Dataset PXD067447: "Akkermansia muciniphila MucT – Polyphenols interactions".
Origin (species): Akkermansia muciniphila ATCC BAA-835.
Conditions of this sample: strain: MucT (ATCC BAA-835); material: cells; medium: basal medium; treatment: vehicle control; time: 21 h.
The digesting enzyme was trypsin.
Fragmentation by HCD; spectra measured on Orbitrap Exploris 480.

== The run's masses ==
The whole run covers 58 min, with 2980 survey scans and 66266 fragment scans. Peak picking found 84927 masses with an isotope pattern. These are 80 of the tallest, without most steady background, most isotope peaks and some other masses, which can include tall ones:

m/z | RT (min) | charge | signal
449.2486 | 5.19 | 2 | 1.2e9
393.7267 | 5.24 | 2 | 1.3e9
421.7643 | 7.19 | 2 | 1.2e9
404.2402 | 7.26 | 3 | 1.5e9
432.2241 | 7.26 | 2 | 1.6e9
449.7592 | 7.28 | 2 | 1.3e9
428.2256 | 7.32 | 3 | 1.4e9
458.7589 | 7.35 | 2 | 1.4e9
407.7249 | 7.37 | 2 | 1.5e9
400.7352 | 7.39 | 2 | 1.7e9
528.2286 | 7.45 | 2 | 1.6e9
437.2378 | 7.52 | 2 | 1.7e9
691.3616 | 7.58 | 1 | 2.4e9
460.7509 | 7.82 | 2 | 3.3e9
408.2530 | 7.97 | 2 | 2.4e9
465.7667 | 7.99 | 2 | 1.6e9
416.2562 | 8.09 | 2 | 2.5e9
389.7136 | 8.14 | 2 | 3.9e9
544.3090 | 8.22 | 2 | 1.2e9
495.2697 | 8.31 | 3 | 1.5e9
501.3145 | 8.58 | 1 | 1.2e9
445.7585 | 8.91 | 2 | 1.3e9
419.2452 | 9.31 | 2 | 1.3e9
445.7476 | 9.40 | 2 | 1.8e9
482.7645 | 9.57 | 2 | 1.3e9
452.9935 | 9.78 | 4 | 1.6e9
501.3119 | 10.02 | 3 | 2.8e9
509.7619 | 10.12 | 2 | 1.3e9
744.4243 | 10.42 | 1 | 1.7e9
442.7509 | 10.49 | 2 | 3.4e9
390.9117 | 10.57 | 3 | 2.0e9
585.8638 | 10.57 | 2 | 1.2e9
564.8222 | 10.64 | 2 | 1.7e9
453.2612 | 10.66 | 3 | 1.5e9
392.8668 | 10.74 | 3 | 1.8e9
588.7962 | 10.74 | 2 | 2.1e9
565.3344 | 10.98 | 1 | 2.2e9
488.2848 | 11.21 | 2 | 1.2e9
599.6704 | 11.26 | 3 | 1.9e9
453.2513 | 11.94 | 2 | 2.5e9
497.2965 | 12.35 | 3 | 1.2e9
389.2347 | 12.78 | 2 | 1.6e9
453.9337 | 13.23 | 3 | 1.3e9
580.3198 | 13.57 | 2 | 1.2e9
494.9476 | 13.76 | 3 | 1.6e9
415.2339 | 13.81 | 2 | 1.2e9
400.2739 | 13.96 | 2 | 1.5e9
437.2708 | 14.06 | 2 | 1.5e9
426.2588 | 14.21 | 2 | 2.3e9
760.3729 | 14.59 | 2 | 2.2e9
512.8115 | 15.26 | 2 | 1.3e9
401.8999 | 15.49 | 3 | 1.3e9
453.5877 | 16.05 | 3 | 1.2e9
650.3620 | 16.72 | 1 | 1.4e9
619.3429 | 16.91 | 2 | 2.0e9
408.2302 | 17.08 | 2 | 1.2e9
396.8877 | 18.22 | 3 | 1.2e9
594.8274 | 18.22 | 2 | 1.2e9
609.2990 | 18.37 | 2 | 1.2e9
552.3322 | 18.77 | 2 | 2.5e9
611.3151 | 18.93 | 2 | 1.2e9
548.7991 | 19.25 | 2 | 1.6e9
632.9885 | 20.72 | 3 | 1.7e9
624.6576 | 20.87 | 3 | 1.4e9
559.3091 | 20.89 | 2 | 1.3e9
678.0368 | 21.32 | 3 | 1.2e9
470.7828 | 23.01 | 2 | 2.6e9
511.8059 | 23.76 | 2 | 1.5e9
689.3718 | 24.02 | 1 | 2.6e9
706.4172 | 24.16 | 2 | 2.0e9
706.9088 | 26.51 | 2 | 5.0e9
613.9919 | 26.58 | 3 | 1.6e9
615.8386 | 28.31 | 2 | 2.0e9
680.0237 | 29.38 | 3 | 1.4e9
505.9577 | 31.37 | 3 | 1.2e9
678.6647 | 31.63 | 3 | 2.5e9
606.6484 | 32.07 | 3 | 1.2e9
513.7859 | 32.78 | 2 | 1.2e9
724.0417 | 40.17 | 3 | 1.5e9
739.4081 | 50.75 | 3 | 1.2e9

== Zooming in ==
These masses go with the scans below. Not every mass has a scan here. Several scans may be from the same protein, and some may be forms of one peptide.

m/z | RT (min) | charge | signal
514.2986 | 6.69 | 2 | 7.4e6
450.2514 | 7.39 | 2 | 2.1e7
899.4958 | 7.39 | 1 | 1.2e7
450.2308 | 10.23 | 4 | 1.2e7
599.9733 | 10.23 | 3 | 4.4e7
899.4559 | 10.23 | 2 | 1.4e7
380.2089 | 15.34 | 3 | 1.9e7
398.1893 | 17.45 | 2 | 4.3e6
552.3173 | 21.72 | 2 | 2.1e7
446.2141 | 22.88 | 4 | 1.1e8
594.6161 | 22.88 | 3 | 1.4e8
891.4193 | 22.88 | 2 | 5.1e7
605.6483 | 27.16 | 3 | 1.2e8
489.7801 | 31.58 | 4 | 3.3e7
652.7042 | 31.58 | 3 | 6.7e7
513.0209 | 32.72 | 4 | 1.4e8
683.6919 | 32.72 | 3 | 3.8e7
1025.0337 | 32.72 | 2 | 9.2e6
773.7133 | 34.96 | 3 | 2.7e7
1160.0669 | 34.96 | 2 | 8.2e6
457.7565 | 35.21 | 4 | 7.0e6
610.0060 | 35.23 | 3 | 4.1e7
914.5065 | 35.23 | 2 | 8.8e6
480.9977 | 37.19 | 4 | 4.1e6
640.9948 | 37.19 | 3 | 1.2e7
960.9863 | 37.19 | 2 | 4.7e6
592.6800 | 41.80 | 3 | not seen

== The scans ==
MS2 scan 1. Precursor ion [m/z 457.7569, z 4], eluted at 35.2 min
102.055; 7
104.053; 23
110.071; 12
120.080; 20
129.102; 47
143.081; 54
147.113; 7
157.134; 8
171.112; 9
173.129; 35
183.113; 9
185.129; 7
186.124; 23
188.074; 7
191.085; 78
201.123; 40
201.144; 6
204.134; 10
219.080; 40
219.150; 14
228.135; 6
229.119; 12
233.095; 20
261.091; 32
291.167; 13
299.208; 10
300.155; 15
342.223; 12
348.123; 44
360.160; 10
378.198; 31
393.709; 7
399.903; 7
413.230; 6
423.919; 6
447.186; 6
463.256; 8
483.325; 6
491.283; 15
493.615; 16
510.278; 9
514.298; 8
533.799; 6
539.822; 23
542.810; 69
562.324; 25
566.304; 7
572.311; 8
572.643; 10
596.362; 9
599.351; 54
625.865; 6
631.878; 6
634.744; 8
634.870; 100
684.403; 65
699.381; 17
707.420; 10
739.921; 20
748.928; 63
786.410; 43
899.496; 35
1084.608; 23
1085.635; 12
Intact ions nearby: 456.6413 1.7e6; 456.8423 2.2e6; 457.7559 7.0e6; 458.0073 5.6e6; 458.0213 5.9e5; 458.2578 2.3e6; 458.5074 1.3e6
ID: ISMEVALGKISHAISSGK
Estimated confidence: firm, 99%
Protein: Uncharacterized protein (Amuc_1910, B2UNK8)
Fragment annotation:
102.055 immonium E
104.053 immonium M
110.071 immonium H
129.102 y1-H2O
147.113 y1
157.134 internal-AL-CO
171.112 internal-VA
173.129 a2
183.113 b2-H2O
185.129 internal-AL
186.124 y2-H2O
191.085 internal-SM-CO
201.123 b2
204.134 y2
219.080 internal-SM
229.119 internal-EV
233.095 internal-ME-CO
261.091 internal-ME
291.167 y3
299.208 internal-LGK
300.155 internal-EVA
348.123 internal-SME
360.160 internal-MEV
378.198 y4
393.709 y8++
399.903 y12+++
491.283 y5
514.298 y10++
533.799 y11-H2O++
542.810 y11++
562.324 y6
572.311 y17+++
572.643 y17+++ isotope
599.351 y12++
625.865 y13-H2O++
634.870 y13++
684.403 y14++
699.381 y7
739.921 y15-H2O++
748.928 y15++
786.410 y8
899.496 y9
1084.608 y11

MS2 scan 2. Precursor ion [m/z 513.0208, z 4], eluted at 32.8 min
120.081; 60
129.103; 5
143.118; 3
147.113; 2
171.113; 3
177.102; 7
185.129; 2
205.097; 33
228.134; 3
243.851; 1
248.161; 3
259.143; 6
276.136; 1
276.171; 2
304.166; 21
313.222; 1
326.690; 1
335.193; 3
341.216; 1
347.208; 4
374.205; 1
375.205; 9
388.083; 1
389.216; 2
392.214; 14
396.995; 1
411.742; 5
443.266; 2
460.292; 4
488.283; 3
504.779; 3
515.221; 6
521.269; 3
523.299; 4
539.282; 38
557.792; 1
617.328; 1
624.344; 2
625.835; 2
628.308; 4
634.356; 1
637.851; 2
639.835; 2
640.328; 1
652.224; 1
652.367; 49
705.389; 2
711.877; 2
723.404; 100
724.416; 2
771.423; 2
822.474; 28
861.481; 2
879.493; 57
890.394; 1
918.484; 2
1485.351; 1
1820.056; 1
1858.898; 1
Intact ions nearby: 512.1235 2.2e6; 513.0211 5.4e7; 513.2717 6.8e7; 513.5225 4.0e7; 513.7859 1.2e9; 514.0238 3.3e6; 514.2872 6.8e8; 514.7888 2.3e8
ID: NRDEIFDKLFFTGYRK
Estimated confidence: firm, 99%
Protein: Uncharacterized protein (Amuc_1910, B2UNK8)
Fragment annotation:
120.081 immonium F
129.103 y1-H2O
147.113 y1
304.166 y5-NH3++
515.221 b4
523.299 y4
624.344 y5
628.308 b5
637.851 y10++
639.835 b10++
771.423 y6
890.394 b7
918.484 y7
Looks chimeric with: FGVALFGSTK (2+, m/z 513.79): b2 205.097, y2 248.161, y3 335.193, b4 375.205, y4 392.214, y5 539.282, y6 652.367, y7 723.404, y8 822.474, y9 879.493

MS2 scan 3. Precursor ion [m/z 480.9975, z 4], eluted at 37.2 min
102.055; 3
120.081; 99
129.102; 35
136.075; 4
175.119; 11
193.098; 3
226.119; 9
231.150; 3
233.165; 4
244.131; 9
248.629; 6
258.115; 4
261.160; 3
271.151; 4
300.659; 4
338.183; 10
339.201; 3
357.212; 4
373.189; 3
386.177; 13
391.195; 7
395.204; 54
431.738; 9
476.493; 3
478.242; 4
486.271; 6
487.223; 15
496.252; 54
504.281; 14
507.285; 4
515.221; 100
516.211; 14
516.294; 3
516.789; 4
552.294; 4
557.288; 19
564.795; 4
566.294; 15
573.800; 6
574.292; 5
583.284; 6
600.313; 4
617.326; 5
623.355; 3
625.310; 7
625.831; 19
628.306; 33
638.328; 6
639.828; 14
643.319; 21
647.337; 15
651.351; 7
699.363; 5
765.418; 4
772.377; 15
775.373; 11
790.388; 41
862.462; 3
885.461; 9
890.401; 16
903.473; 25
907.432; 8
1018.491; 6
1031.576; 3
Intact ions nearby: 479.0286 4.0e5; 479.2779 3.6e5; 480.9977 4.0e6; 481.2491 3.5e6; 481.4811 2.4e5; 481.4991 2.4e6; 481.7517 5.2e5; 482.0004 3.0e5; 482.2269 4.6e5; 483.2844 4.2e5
Compared with scan 2, the neutral mass is about 128.09 Da lighter. Recurring here: that scan's b4, b5, b7 and b10++. Shifted by that mass, divided by the ion's charge: scan 2's y4 to 395.204 (y3 here), y5 to 496.252 (y4 here), y6 to 643.319 (y5 here), y7 to 790.388 (y6 here), y10++ to 573.800 (y9++ here).
ID: NRDEIFDKLFFTGYR
Estimated confidence: firm, 99%
Protein: Uncharacterized protein (Amuc_1910, B2UNK8)
Fragment annotation:
102.055 immonium E
120.081 immonium F
136.075 immonium Y
175.119 y1
233.165 internal-IF-CO
244.131 internal-DK
248.629 y4++
258.115 b4++
261.160 internal-IF
271.151 b2
338.183 y2
357.212 internal-DKL
386.177 b3
391.195 internal-FDK
395.204 y3
476.493 prec-H2O++++
478.242 y4-H2O
487.223 a4
496.252 y4
504.281 internal-IFDK
507.285 y8-H2O++
515.221 b4
557.288 b9-H2O++
564.795 y9-H2O++
566.294 b9++
573.800 y9++
600.313 a5
625.310 y5-H2O
628.306 b5
638.328 y10-H2O++
639.828 b10++
643.319 y5
647.337 y10++
772.377 y6-H2O
775.373 b6
790.388 y6
885.461 y7-H2O
890.401 b7
903.473 y7
1018.491 b8
1031.576 y8

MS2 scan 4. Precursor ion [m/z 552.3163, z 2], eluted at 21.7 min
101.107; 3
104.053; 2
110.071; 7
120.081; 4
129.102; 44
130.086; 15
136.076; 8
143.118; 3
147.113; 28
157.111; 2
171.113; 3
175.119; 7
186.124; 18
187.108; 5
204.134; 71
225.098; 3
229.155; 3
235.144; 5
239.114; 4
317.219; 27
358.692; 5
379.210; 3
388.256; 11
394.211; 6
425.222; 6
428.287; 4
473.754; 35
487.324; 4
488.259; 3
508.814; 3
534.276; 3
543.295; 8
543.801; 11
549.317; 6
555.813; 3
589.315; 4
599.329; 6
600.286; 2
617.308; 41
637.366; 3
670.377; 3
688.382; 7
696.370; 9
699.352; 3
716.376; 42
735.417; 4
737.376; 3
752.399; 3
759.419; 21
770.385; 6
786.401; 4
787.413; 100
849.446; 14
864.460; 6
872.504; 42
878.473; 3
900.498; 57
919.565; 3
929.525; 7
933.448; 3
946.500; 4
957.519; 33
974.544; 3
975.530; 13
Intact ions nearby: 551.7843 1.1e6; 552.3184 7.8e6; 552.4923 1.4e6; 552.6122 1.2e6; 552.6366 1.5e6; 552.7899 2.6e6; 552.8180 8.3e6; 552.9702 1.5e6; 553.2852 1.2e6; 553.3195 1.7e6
ID: RISMEVALGK
Estimated confidence: firm, 99%
Protein: Uncharacterized protein (Amuc_1910, B2UNK8)
Fragment annotation:
101.107 immonium K
104.053 immonium M
129.102 y1-H2O
130.086 y1-NH3
143.118 internal-VA-CO
147.113 y1
171.113 internal-VA
186.124 y2-H2O
187.108 y2-NH3
204.134 y2
317.219 y3
358.692 b6++
388.256 y4
394.211 b7++
487.324 y5
543.801 prec-NH3++
589.315 a5
600.286 b5-NH3
617.308 b5
688.382 a6
699.352 b6-NH3
716.376 b6
759.419 a7
770.385 b7-NH3
787.413 b7
872.504 a8
900.498 b8
929.525 a9
957.519 b9

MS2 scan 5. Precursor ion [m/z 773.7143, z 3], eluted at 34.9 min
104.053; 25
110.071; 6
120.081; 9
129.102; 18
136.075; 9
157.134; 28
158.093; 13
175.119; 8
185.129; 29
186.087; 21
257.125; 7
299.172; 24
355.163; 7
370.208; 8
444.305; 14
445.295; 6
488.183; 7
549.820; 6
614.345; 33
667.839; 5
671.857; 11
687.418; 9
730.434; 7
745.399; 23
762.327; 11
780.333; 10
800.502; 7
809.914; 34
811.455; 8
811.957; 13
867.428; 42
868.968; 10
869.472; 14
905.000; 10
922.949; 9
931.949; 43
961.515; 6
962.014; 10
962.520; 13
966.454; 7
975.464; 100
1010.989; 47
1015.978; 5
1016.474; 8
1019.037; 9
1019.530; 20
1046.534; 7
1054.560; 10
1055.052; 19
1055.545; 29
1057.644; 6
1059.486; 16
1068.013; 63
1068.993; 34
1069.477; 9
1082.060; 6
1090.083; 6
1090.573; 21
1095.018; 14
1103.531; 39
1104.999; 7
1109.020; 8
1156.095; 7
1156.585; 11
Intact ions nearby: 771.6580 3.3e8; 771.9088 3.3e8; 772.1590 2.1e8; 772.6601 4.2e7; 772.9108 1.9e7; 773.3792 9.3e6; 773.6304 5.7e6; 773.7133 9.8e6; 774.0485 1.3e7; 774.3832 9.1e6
ID: IANASEDEFDEQGAAVLDRLR
Estimated confidence: firm, 99%
Protein: Uncharacterized protein (Amuc_1910, B2UNK8)
Fragment annotation:
120.081 immonium F
157.134 a2
158.093 y1-NH3
175.119 y1
185.129 b2
186.087 internal-AN
257.125 internal-ANA
299.172 b3
370.208 b4
444.305 y3
549.820 y10++
614.345 y11++
671.857 y12++
745.399 y13++
809.914 y14++
867.428 y15++
922.949 y16-H2O++
931.949 y16++
966.454 y17-H2O++
975.464 y17++
1010.989 y18++
1016.474 b19++
1059.486 y19-NH3++
1068.013 y19++
1095.018 y20-NH3++
1103.531 y20++
Looks chimeric with: QSTMGFGAMAADNADYAAMKEKILEAARK (4+, m/z 773.13): y6 687.418, b8 780.333, y7 800.502, y9 1057.644

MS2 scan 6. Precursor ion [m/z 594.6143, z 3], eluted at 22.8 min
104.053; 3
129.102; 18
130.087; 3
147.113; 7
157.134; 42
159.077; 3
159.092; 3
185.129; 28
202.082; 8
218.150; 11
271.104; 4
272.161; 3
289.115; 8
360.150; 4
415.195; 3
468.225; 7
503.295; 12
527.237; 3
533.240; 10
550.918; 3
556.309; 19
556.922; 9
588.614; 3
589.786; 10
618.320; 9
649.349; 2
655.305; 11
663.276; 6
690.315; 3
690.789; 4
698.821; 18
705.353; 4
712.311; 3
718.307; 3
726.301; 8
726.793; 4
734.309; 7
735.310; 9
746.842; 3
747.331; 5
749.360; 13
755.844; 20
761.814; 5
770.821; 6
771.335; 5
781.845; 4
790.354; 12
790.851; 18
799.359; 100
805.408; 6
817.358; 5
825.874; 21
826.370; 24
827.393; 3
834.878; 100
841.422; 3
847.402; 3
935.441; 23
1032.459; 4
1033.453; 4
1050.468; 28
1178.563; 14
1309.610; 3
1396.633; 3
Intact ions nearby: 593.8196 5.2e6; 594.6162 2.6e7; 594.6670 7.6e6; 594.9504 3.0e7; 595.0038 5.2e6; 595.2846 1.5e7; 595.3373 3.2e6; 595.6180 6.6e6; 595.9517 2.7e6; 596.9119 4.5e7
ID: IASNSMKDWMDREAK
Estimated confidence: firm, 99%
Protein: Uncharacterized protein (Amuc_1910, B2UNK8)
Fragment annotation:
104.053 immonium M
129.102 y1-H2O
130.087 y1-NH3
147.113 y1
157.134 a2
159.077 internal-AS
159.092 immonium W
185.129 b2
202.082 internal-SN
218.150 y2
271.104 internal-SNS-H2O
272.161 b3
289.115 internal-SNS
360.150 internal-ASNS
415.195 b8-H2O++
468.225 y7++
503.295 y4
533.240 y13+++
556.922 y14+++
588.614 prec-H2O+++
589.786 y9++
618.320 y5
655.305 y10++
690.315 y11-NH3++
698.821 y11++
746.842 y12-H2O++
747.331 y12-NH3++
749.360 y6
755.844 y12++
790.354 y13-H2O++
790.851 y13-NH3++
799.359 y13++
825.874 y14-H2O++
826.370 y14-NH3++
834.878 y14++
847.402 b8
935.441 y7
1032.459 y8-H2O
1050.468 y8
1178.563 y9
1309.610 y10
1396.633 y11

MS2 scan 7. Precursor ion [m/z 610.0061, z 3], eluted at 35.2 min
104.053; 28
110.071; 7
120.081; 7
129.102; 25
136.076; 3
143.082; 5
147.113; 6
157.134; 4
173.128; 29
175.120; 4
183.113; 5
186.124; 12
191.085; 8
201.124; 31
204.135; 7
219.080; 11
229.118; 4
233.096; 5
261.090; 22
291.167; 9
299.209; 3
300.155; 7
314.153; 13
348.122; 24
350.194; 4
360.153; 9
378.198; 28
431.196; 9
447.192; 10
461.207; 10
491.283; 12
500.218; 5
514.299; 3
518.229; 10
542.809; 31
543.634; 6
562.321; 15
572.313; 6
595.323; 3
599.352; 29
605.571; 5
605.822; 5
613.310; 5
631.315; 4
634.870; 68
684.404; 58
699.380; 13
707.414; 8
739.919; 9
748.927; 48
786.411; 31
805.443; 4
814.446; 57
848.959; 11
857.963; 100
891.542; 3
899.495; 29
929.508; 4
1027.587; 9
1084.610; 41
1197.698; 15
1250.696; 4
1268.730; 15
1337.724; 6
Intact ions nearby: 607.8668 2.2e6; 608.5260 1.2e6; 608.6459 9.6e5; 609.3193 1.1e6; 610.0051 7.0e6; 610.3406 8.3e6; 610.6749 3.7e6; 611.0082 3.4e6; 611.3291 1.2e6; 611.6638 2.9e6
Same neutral mass as scan 1, in a different charge state and at about the same time. The peaks in common include scan 1's y10++, y11, y11++, y12++, y13++, y14++, y15++ and y17+++.
ID: ISMEVALGKISHAISSGK
Estimated confidence: firm, 99%
Protein: Uncharacterized protein (Amuc_1910, B2UNK8)
Fragment annotation:
104.053 immonium M
110.071 immonium H
129.102 y1-H2O
147.113 y1
173.128 a2
183.113 b2-H2O
186.124 y2-H2O
191.085 internal-SM-CO
201.124 b2
204.135 y2
219.080 internal-SM
229.118 internal-EV
233.096 internal-ME-CO
261.090 internal-ME
291.167 y3
299.209 internal-LGK
300.155 internal-EVA
314.153 b3-H2O
348.122 internal-SME
350.194 y7++
378.198 y4
431.196 internal-MEVA
447.192 internal-SMEV
461.207 b4
491.283 y5
514.299 y10++
542.809 y11++
562.321 y6
572.313 y17+++
599.352 y12++
631.315 b6
634.870 y13++
684.404 y14++
699.380 y7
739.919 y15-H2O++
748.927 y15++
786.411 y8
805.443 y16-H2O++
814.446 y16++
848.959 y17-H2O++
857.963 y17++
899.495 y9
929.508 b9
1027.587 y10
1084.610 y11
1197.698 y12
1268.730 y13
1337.724 b13

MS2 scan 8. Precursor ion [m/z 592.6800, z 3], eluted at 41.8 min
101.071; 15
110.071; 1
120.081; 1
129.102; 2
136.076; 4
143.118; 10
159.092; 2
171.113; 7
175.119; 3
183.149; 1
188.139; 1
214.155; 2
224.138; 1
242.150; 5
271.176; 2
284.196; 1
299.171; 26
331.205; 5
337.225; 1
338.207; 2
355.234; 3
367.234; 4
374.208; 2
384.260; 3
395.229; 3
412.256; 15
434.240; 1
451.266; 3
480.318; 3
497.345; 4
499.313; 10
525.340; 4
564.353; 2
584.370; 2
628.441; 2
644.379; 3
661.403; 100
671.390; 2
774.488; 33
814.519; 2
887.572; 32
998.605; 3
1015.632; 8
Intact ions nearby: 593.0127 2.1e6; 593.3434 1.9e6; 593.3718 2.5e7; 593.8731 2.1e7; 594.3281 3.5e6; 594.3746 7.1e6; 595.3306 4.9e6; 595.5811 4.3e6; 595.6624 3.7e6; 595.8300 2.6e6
ID: KGLMLQYQWGVLVLK
Estimated confidence: tentative, 60%
Protein: Uncharacterized protein (Amuc_1910, B2UNK8), if the peptide is right
Fragment annotation:
101.071 immonium Q
129.102 y1-H2O
136.076 immonium Y
159.092 immonium W
628.441 y6
671.390 b6
814.519 y7
Looks chimeric with: GLQLLPIYIR (2+, m/z 593.37): b2 171.113, y1 175.119, b3 299.171, b4 412.256, y3 451.266, b5 525.340, y4 564.353, y5 661.403, y6 774.488, y7 887.572, y8 1015.632

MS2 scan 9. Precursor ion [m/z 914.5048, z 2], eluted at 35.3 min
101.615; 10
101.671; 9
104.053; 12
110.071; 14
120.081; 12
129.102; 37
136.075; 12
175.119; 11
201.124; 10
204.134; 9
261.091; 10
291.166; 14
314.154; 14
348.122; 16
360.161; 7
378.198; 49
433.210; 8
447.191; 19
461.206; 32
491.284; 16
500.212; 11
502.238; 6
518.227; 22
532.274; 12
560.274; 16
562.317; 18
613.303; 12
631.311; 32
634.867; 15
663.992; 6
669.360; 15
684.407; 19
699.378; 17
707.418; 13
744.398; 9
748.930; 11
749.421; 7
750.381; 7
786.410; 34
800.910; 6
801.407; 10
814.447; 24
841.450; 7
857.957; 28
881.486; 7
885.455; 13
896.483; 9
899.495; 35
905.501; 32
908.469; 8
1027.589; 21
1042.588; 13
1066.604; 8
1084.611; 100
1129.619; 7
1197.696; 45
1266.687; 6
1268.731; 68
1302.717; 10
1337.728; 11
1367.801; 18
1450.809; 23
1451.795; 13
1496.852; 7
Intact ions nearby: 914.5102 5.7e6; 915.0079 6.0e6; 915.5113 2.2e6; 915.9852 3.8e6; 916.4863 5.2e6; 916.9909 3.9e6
Same neutral mass as scan 7, in a different charge state and at about the same time. The peaks in common include that scan's y11, y12, y13, y13++, y14++, y15++, y16++ and y17++.
ID: ISMEVALGKISHAISSGK
Estimated confidence: firm, 99%
Protein: Uncharacterized protein (Amuc_1910, B2UNK8)
Fragment annotation:
104.053 immonium M
110.071 immonium H
129.102 y1-H2O
201.124 b2
204.134 y2
261.091 internal-ME
291.166 y3
314.154 b3-H2O
348.122 internal-SME
360.161 internal-MEV
378.198 y4
433.210 a4
447.191 internal-SMEV
461.206 b4
491.284 y5
560.274 b5
562.317 y6
613.303 b6-H2O
631.311 b6
634.867 y13++
669.360 b13++
684.407 y14++
699.378 y7
744.398 b7
748.930 y15++
786.410 y8
814.447 y16++
841.450 b17++
857.957 y17++
881.486 y9-H2O
899.495 y9
905.501 prec-H2O++
1027.589 y10
1042.588 b10
1066.604 y11-H2O
1084.611 y11
1129.619 b11
1197.696 y12
1266.687 b12
1268.731 y13
1337.728 b13
1367.801 y14
1450.809 b14
1496.852 y15

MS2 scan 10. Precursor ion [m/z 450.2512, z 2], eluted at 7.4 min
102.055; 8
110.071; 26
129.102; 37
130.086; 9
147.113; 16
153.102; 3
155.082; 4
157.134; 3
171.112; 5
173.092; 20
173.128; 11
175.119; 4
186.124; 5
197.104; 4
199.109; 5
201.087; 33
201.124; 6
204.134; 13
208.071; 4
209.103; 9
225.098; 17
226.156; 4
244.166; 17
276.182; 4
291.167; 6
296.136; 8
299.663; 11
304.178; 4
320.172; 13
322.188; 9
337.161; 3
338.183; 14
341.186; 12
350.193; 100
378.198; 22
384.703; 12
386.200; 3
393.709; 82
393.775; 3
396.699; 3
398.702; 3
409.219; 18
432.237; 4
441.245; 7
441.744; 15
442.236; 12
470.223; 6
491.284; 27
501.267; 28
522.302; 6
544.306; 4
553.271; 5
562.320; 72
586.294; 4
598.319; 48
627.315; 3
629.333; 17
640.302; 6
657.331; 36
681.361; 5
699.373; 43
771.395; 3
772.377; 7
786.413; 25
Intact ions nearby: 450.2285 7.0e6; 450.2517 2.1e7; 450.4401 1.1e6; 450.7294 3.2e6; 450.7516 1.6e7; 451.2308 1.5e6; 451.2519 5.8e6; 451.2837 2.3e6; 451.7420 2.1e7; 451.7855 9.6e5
Against scan 9, this peptide measures about 928.51 Da lighter. Recurring here: that scan's b2, y2, y3, y4, y5, y6, y7 and y8. Moved by the same mass, divided by the ion's charge: that scan's b12 to 338.183 (b3 here), b13 to 409.219 (b4 here), b14 to 522.302 (b5 here), y16++ to 350.193 (y7++ here), y17++ to 393.709 (y8++ here).
ID: ISHAISSGK
Estimated confidence: firm, 99%
Protein: Uncharacterized protein (Amuc_1910, B2UNK8)
Fragment annotation:
110.071 immonium H
129.102 y1-H2O
130.086 y1-NH3
147.113 y1
173.128 a2
186.124 y2-H2O
197.104 internal-SH-CO
201.124 b2
204.134 y2
209.103 internal-HA
225.098 internal-SH
291.167 y3
296.136 internal-SHA
320.172 b3-H2O
322.188 internal-HAI
338.183 b3
341.186 y7-H2O++
350.193 y7++
378.198 y4
384.703 y8-H2O++
393.709 y8++
409.219 b4
441.245 prec-H2O++
441.744 prec-NH3++
491.284 y5
522.302 b5
544.306 y6-H2O
562.320 y6
681.361 y7-H2O
699.373 y7
786.413 y8

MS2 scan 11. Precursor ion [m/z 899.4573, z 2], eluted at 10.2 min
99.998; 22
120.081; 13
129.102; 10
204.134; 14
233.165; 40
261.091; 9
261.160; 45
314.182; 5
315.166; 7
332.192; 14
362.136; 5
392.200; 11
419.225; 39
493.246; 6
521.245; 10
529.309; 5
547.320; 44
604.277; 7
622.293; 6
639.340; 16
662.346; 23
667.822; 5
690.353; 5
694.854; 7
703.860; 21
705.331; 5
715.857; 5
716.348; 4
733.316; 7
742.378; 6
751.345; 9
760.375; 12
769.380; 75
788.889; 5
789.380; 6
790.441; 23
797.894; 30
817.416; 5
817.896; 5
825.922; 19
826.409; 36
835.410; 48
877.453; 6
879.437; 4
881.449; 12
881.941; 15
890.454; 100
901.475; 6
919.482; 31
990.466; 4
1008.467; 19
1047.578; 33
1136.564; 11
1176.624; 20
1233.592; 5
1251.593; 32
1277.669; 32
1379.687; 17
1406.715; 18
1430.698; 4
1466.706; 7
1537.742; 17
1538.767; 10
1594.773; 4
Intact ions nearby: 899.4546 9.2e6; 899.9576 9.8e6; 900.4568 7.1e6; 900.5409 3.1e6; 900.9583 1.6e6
ID: FLMETEKEKDKSQGK
Estimated confidence: firm, 99%
Protein: Uncharacterized protein (Amuc_1910, B2UNK8)
Fragment annotation:
120.081 immonium F
129.102 y1-H2O
204.134 y2
233.165 a2
261.091 internal-ME
261.160 b2
314.182 y3-H2O
315.166 y3-NH3
332.192 y3
362.136 internal-MET
392.200 b3
419.225 y4
493.246 a4
521.245 b4
529.309 y5-H2O
547.320 y5
604.277 b5-H2O
622.293 b5
639.340 y11++
662.346 y6
690.353 b11++
694.854 y12-H2O++
703.860 y12++
733.316 b6-H2O
760.375 y13-H2O++
769.380 y13++
788.889 b13-H2O++
789.380 b13-NH3++
790.441 y7
797.894 b13++
817.416 y14-NH3++
817.896 b14-NH3++
825.922 y14++
826.409 b14++
879.437 b7
890.454 prec-H2O++
901.475 y8-H2O
919.482 y8
990.466 b8-H2O
1008.467 b8
1047.578 y9
1136.564 b9
1176.624 y10
1233.592 b10-H2O
1251.593 b10
1277.669 y11
1379.687 b11
1406.715 y12
1466.706 b12
1537.742 y13
1594.773 b13

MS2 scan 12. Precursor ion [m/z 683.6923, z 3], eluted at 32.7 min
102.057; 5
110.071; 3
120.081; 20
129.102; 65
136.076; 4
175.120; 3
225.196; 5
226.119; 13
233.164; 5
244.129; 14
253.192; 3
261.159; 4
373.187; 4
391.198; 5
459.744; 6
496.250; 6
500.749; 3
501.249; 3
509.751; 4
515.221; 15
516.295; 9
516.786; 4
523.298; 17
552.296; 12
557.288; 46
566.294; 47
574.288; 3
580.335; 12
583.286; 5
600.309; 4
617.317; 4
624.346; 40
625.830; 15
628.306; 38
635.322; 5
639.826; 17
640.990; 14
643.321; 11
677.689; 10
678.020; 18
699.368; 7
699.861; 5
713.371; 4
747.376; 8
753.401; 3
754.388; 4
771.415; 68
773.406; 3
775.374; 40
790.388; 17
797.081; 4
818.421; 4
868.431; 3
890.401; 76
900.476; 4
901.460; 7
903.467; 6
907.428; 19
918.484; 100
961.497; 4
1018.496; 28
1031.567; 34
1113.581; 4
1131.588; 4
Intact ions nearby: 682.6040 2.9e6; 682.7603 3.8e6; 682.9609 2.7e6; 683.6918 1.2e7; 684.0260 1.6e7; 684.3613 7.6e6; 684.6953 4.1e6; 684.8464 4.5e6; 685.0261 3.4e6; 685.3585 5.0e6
The same neutral mass as scan 2, at another charge and at about the same time. Shared peaks include that scan's b4, b5, b7, b10++, y4, y5, y6 and y7.
ID: NRDEIFDKLFFTGYRK
Estimated confidence: firm, 99%
Protein: Uncharacterized protein (Amuc_1910, B2UNK8)
Fragment annotation:
102.057 immonium E
120.081 immonium F
129.102 y1-H2O
136.076 immonium Y
233.164 internal-IF-CO
244.129 internal-DK
261.159 internal-IF
391.198 internal-FDK
459.744 y7++
500.749 b8-H2O++
501.249 b8-H2O++ isotope
509.751 b8++
515.221 b4
523.298 y4
557.288 b9-H2O++
566.294 b9++
580.335 y9++
600.309 a5
624.346 y5
628.306 b5
639.826 b10++
677.689 prec-H2O+++
678.020 prec-NH3+++
747.376 a6
753.401 y6-H2O
754.388 y6-NH3
771.415 y6
775.374 b6
890.401 b7
900.476 y7-H2O
901.460 y7-NH3
918.484 y7
1018.496 b8
1031.567 y8
1131.588 b9

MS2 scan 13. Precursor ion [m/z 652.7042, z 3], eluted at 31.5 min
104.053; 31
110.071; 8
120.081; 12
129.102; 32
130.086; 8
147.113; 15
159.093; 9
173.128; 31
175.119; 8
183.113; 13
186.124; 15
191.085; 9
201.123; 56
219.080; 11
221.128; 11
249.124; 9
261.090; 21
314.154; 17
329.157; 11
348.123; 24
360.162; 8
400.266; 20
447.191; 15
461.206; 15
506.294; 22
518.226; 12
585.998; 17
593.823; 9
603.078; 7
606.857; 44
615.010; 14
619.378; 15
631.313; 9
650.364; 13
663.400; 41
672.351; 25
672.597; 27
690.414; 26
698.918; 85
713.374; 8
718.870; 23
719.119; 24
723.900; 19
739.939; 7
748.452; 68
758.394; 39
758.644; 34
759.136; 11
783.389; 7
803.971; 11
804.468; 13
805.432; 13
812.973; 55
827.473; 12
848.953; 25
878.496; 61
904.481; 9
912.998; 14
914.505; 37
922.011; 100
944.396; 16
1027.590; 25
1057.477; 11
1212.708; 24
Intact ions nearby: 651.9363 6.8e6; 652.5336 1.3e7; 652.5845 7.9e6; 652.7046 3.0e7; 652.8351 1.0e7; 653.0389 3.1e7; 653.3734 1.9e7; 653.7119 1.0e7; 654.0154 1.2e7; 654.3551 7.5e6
Relative to scan 1, this peptide measures about 128.09 Da heavier. Recurring here: that scan's b2 and y1. Moved by the same mass: scan 1's y4 to 506.294 (y5 here), y5 to 619.378 (y6 here), y6 to 690.414 (y7 here), y7 to 827.473 (y8 here), y8 to 914.505 (y9 here).
ID: ISMEVALGKISHAISSGKK
Estimated confidence: firm, 99%
Protein: Uncharacterized protein (Amuc_1910, B2UNK8)
Fragment annotation:
104.053 immonium M
110.071 immonium H
129.102 y1-H2O
130.086 y1-NH3
147.113 y1
173.128 a2
183.113 b2-H2O
186.124 internal-GK
191.085 internal-SM-CO
201.123 b2
219.080 internal-SM
261.090 internal-ME
314.154 b3-H2O
348.123 internal-SME
447.191 internal-SMEV
461.206 b4
506.294 y5
585.998 y17+++
606.857 y12++
615.010 y18+++
619.378 y6
631.313 b6
663.400 y13++
690.414 y7
698.918 y14++
739.939 y15-NH3++
748.452 y15++
803.971 y16-H2O++
804.468 y16-NH3++
812.973 y16++
827.473 y8
878.496 y17++
912.998 y18-H2O++
914.505 y9
922.011 y18++
1027.590 y10
1212.708 y12

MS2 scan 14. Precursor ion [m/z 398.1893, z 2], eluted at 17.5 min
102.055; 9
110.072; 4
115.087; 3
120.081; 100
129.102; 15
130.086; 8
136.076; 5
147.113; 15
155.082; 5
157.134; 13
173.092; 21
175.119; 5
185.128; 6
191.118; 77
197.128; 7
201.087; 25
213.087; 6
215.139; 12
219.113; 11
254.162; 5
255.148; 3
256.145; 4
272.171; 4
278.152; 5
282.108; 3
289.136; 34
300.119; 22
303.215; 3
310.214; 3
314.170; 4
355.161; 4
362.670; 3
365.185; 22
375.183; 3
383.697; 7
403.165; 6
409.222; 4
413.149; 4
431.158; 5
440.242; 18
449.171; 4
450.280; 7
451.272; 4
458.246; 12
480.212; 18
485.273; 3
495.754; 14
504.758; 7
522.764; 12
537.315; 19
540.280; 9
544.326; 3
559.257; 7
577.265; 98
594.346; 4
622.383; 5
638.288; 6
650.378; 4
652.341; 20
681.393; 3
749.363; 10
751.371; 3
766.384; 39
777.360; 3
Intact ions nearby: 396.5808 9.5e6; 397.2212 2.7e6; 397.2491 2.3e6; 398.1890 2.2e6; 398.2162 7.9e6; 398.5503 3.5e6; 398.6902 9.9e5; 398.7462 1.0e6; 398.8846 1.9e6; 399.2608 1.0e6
ID: AFPDSMK
Estimated confidence: firm, 99%
Protein: Uncharacterized protein (Amuc_1910, B2UNK8)
Fragment annotation:
120.081 immonium F
129.102 y1-H2O
130.086 y1-NH3
147.113 y1
191.118 a2
213.087 internal-PD
219.113 b2
278.152 y2
282.108 internal-PDS-H2O
289.136 y5++
300.119 internal-PDS
362.670 y6++
365.185 y3
431.158 internal-PDSM
480.212 y4
559.257 y5-H2O
577.265 y5
Looks chimeric with: IAELNDSFRK (3+, m/z 398.22): b2 185.128, y2 303.215, b3 314.170, y3 450.280, y4 537.315, y5 652.341, y6 766.384

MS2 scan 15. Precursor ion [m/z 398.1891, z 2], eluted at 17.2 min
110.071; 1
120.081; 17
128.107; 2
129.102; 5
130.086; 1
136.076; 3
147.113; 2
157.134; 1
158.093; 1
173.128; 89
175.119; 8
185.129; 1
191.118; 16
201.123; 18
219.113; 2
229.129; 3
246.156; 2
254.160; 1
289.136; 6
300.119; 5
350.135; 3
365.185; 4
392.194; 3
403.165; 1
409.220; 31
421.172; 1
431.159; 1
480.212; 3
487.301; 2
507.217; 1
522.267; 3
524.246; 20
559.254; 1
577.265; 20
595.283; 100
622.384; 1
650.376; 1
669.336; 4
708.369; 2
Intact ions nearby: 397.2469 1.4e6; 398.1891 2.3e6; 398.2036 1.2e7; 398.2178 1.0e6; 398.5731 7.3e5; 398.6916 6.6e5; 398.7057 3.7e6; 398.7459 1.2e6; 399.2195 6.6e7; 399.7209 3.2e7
Same precursor as scan 14 and at about the same time. Recurring here: scan 14's b2, y1, y3, y4, y5 and y5++.
ID: AFPDSMK
Estimated confidence: firm, 99%
Protein: Uncharacterized protein (Amuc_1910, B2UNK8)
Fragment annotation:
120.081 immonium F
129.102 y1-H2O
130.086 y1-NH3
147.113 y1
191.118 a2
219.113 b2
289.136 y5++
365.185 y3
480.212 y4
559.254 y5-H2O
577.265 y5
Looks chimeric with: SLADYAR (2+, m/z 398.20): y1 175.119, b2 201.123, y2 246.156, y3 409.220, y4 524.246, y5 595.283, y6 708.369

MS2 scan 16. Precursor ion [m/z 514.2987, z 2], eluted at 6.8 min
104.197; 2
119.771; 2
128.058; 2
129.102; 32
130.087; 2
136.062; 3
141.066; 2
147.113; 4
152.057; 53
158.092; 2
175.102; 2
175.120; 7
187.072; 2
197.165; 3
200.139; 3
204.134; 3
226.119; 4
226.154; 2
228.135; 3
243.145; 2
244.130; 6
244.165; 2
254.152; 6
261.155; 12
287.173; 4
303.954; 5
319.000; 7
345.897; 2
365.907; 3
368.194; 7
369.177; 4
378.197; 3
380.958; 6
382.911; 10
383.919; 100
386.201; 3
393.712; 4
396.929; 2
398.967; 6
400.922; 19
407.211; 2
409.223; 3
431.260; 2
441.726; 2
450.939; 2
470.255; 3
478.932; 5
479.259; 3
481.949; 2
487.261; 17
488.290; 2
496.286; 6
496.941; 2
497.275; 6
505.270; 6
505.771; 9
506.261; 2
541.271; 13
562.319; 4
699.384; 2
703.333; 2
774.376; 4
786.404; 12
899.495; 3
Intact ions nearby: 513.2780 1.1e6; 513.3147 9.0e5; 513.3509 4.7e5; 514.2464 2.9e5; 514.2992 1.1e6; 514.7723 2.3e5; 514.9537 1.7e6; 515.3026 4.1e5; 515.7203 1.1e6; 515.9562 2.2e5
Compared with scan 10, the neutral mass is about 128.10 Da heavier. Shared peaks include scan 10's y1, y2, y4, y6, y7, y8 and y8++.
ID: KISHAISSGK
Estimated confidence: good, 90%
Protein: Uncharacterized protein (Amuc_1910, B2UNK8)
Fragment annotation:
129.102 y1-H2O
130.087 y1-NH3
147.113 y1
204.134 y2
378.197 y4
393.712 y8++
562.319 y6
699.384 y7
786.404 y8
899.495 y9

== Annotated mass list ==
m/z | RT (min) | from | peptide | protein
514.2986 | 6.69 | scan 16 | KISHAISSGK | Uncharacterized protein (B2UNK8)
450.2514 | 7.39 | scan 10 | ISHAISSGK | Uncharacterized protein (B2UNK8)
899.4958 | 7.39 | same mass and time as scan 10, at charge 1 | ISHAISSGK | Uncharacterized protein (B2UNK8)
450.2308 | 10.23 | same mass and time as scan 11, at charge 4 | FLMETEKEKDKSQGK | Uncharacterized protein (B2UNK8)
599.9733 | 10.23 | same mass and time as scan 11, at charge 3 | FLMETEKEKDKSQGK | Uncharacterized protein (B2UNK8)
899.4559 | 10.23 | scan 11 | FLMETEKEKDKSQGK | Uncharacterized protein (B2UNK8)
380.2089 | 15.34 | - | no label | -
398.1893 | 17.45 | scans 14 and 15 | AFPDSMK | Uncharacterized protein (B2UNK8)
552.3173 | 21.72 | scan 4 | RISMEVALGK | Uncharacterized protein (B2UNK8)
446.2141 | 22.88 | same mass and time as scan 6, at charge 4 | IASNSMKDWMDREAK | Uncharacterized protein (B2UNK8)
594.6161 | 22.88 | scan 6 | IASNSMKDWMDREAK | Uncharacterized protein (B2UNK8)
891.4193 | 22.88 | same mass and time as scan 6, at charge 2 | IASNSMKDWMDREAK | Uncharacterized protein (B2UNK8)
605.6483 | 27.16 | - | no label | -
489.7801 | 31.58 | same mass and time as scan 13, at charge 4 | ISMEVALGKISHAISSGKK | Uncharacterized protein (B2UNK8)
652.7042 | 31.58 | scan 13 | ISMEVALGKISHAISSGKK | Uncharacterized protein (B2UNK8)
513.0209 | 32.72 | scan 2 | NRDEIFDKLFFTGYRK | Uncharacterized protein (B2UNK8)
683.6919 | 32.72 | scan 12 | NRDEIFDKLFFTGYRK | Uncharacterized protein (B2UNK8)
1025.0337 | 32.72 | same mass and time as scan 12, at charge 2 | NRDEIFDKLFFTGYRK | Uncharacterized protein (B2UNK8)
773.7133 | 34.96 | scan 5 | IANASEDEFDEQGAAVLDRLR | Uncharacterized protein (B2UNK8)
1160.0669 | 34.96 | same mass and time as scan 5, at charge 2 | IANASEDEFDEQGAAVLDRLR | Uncharacterized protein (B2UNK8)
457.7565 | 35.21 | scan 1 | ISMEVALGKISHAISSGK | Uncharacterized protein (B2UNK8)
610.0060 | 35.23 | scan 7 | ISMEVALGKISHAISSGK | Uncharacterized protein (B2UNK8)
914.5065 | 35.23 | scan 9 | ISMEVALGKISHAISSGK | Uncharacterized protein (B2UNK8)
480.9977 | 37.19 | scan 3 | NRDEIFDKLFFTGYR | Uncharacterized protein (B2UNK8)
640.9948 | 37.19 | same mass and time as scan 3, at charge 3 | NRDEIFDKLFFTGYR | Uncharacterized protein (B2UNK8)
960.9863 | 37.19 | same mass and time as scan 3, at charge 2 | NRDEIFDKLFFTGYR | Uncharacterized protein (B2UNK8)
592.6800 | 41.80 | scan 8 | KGLMLQYQWGVLVLK (uncertain) | Uncharacterized protein (B2UNK8), if the peptide is right

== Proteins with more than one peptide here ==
- Scans 1, 2, 3, 4, 5, 6, 7, 9, 10, 11, 12, 13, 14, 15 and 16: 11 peptides of Uncharacterized protein (Amuc_1910, B2UNK8). These scans cover residues 78-92, 96-110, 224-246, 260-279 and 286-306 of its 426 residues. Scan 8 may belong here too.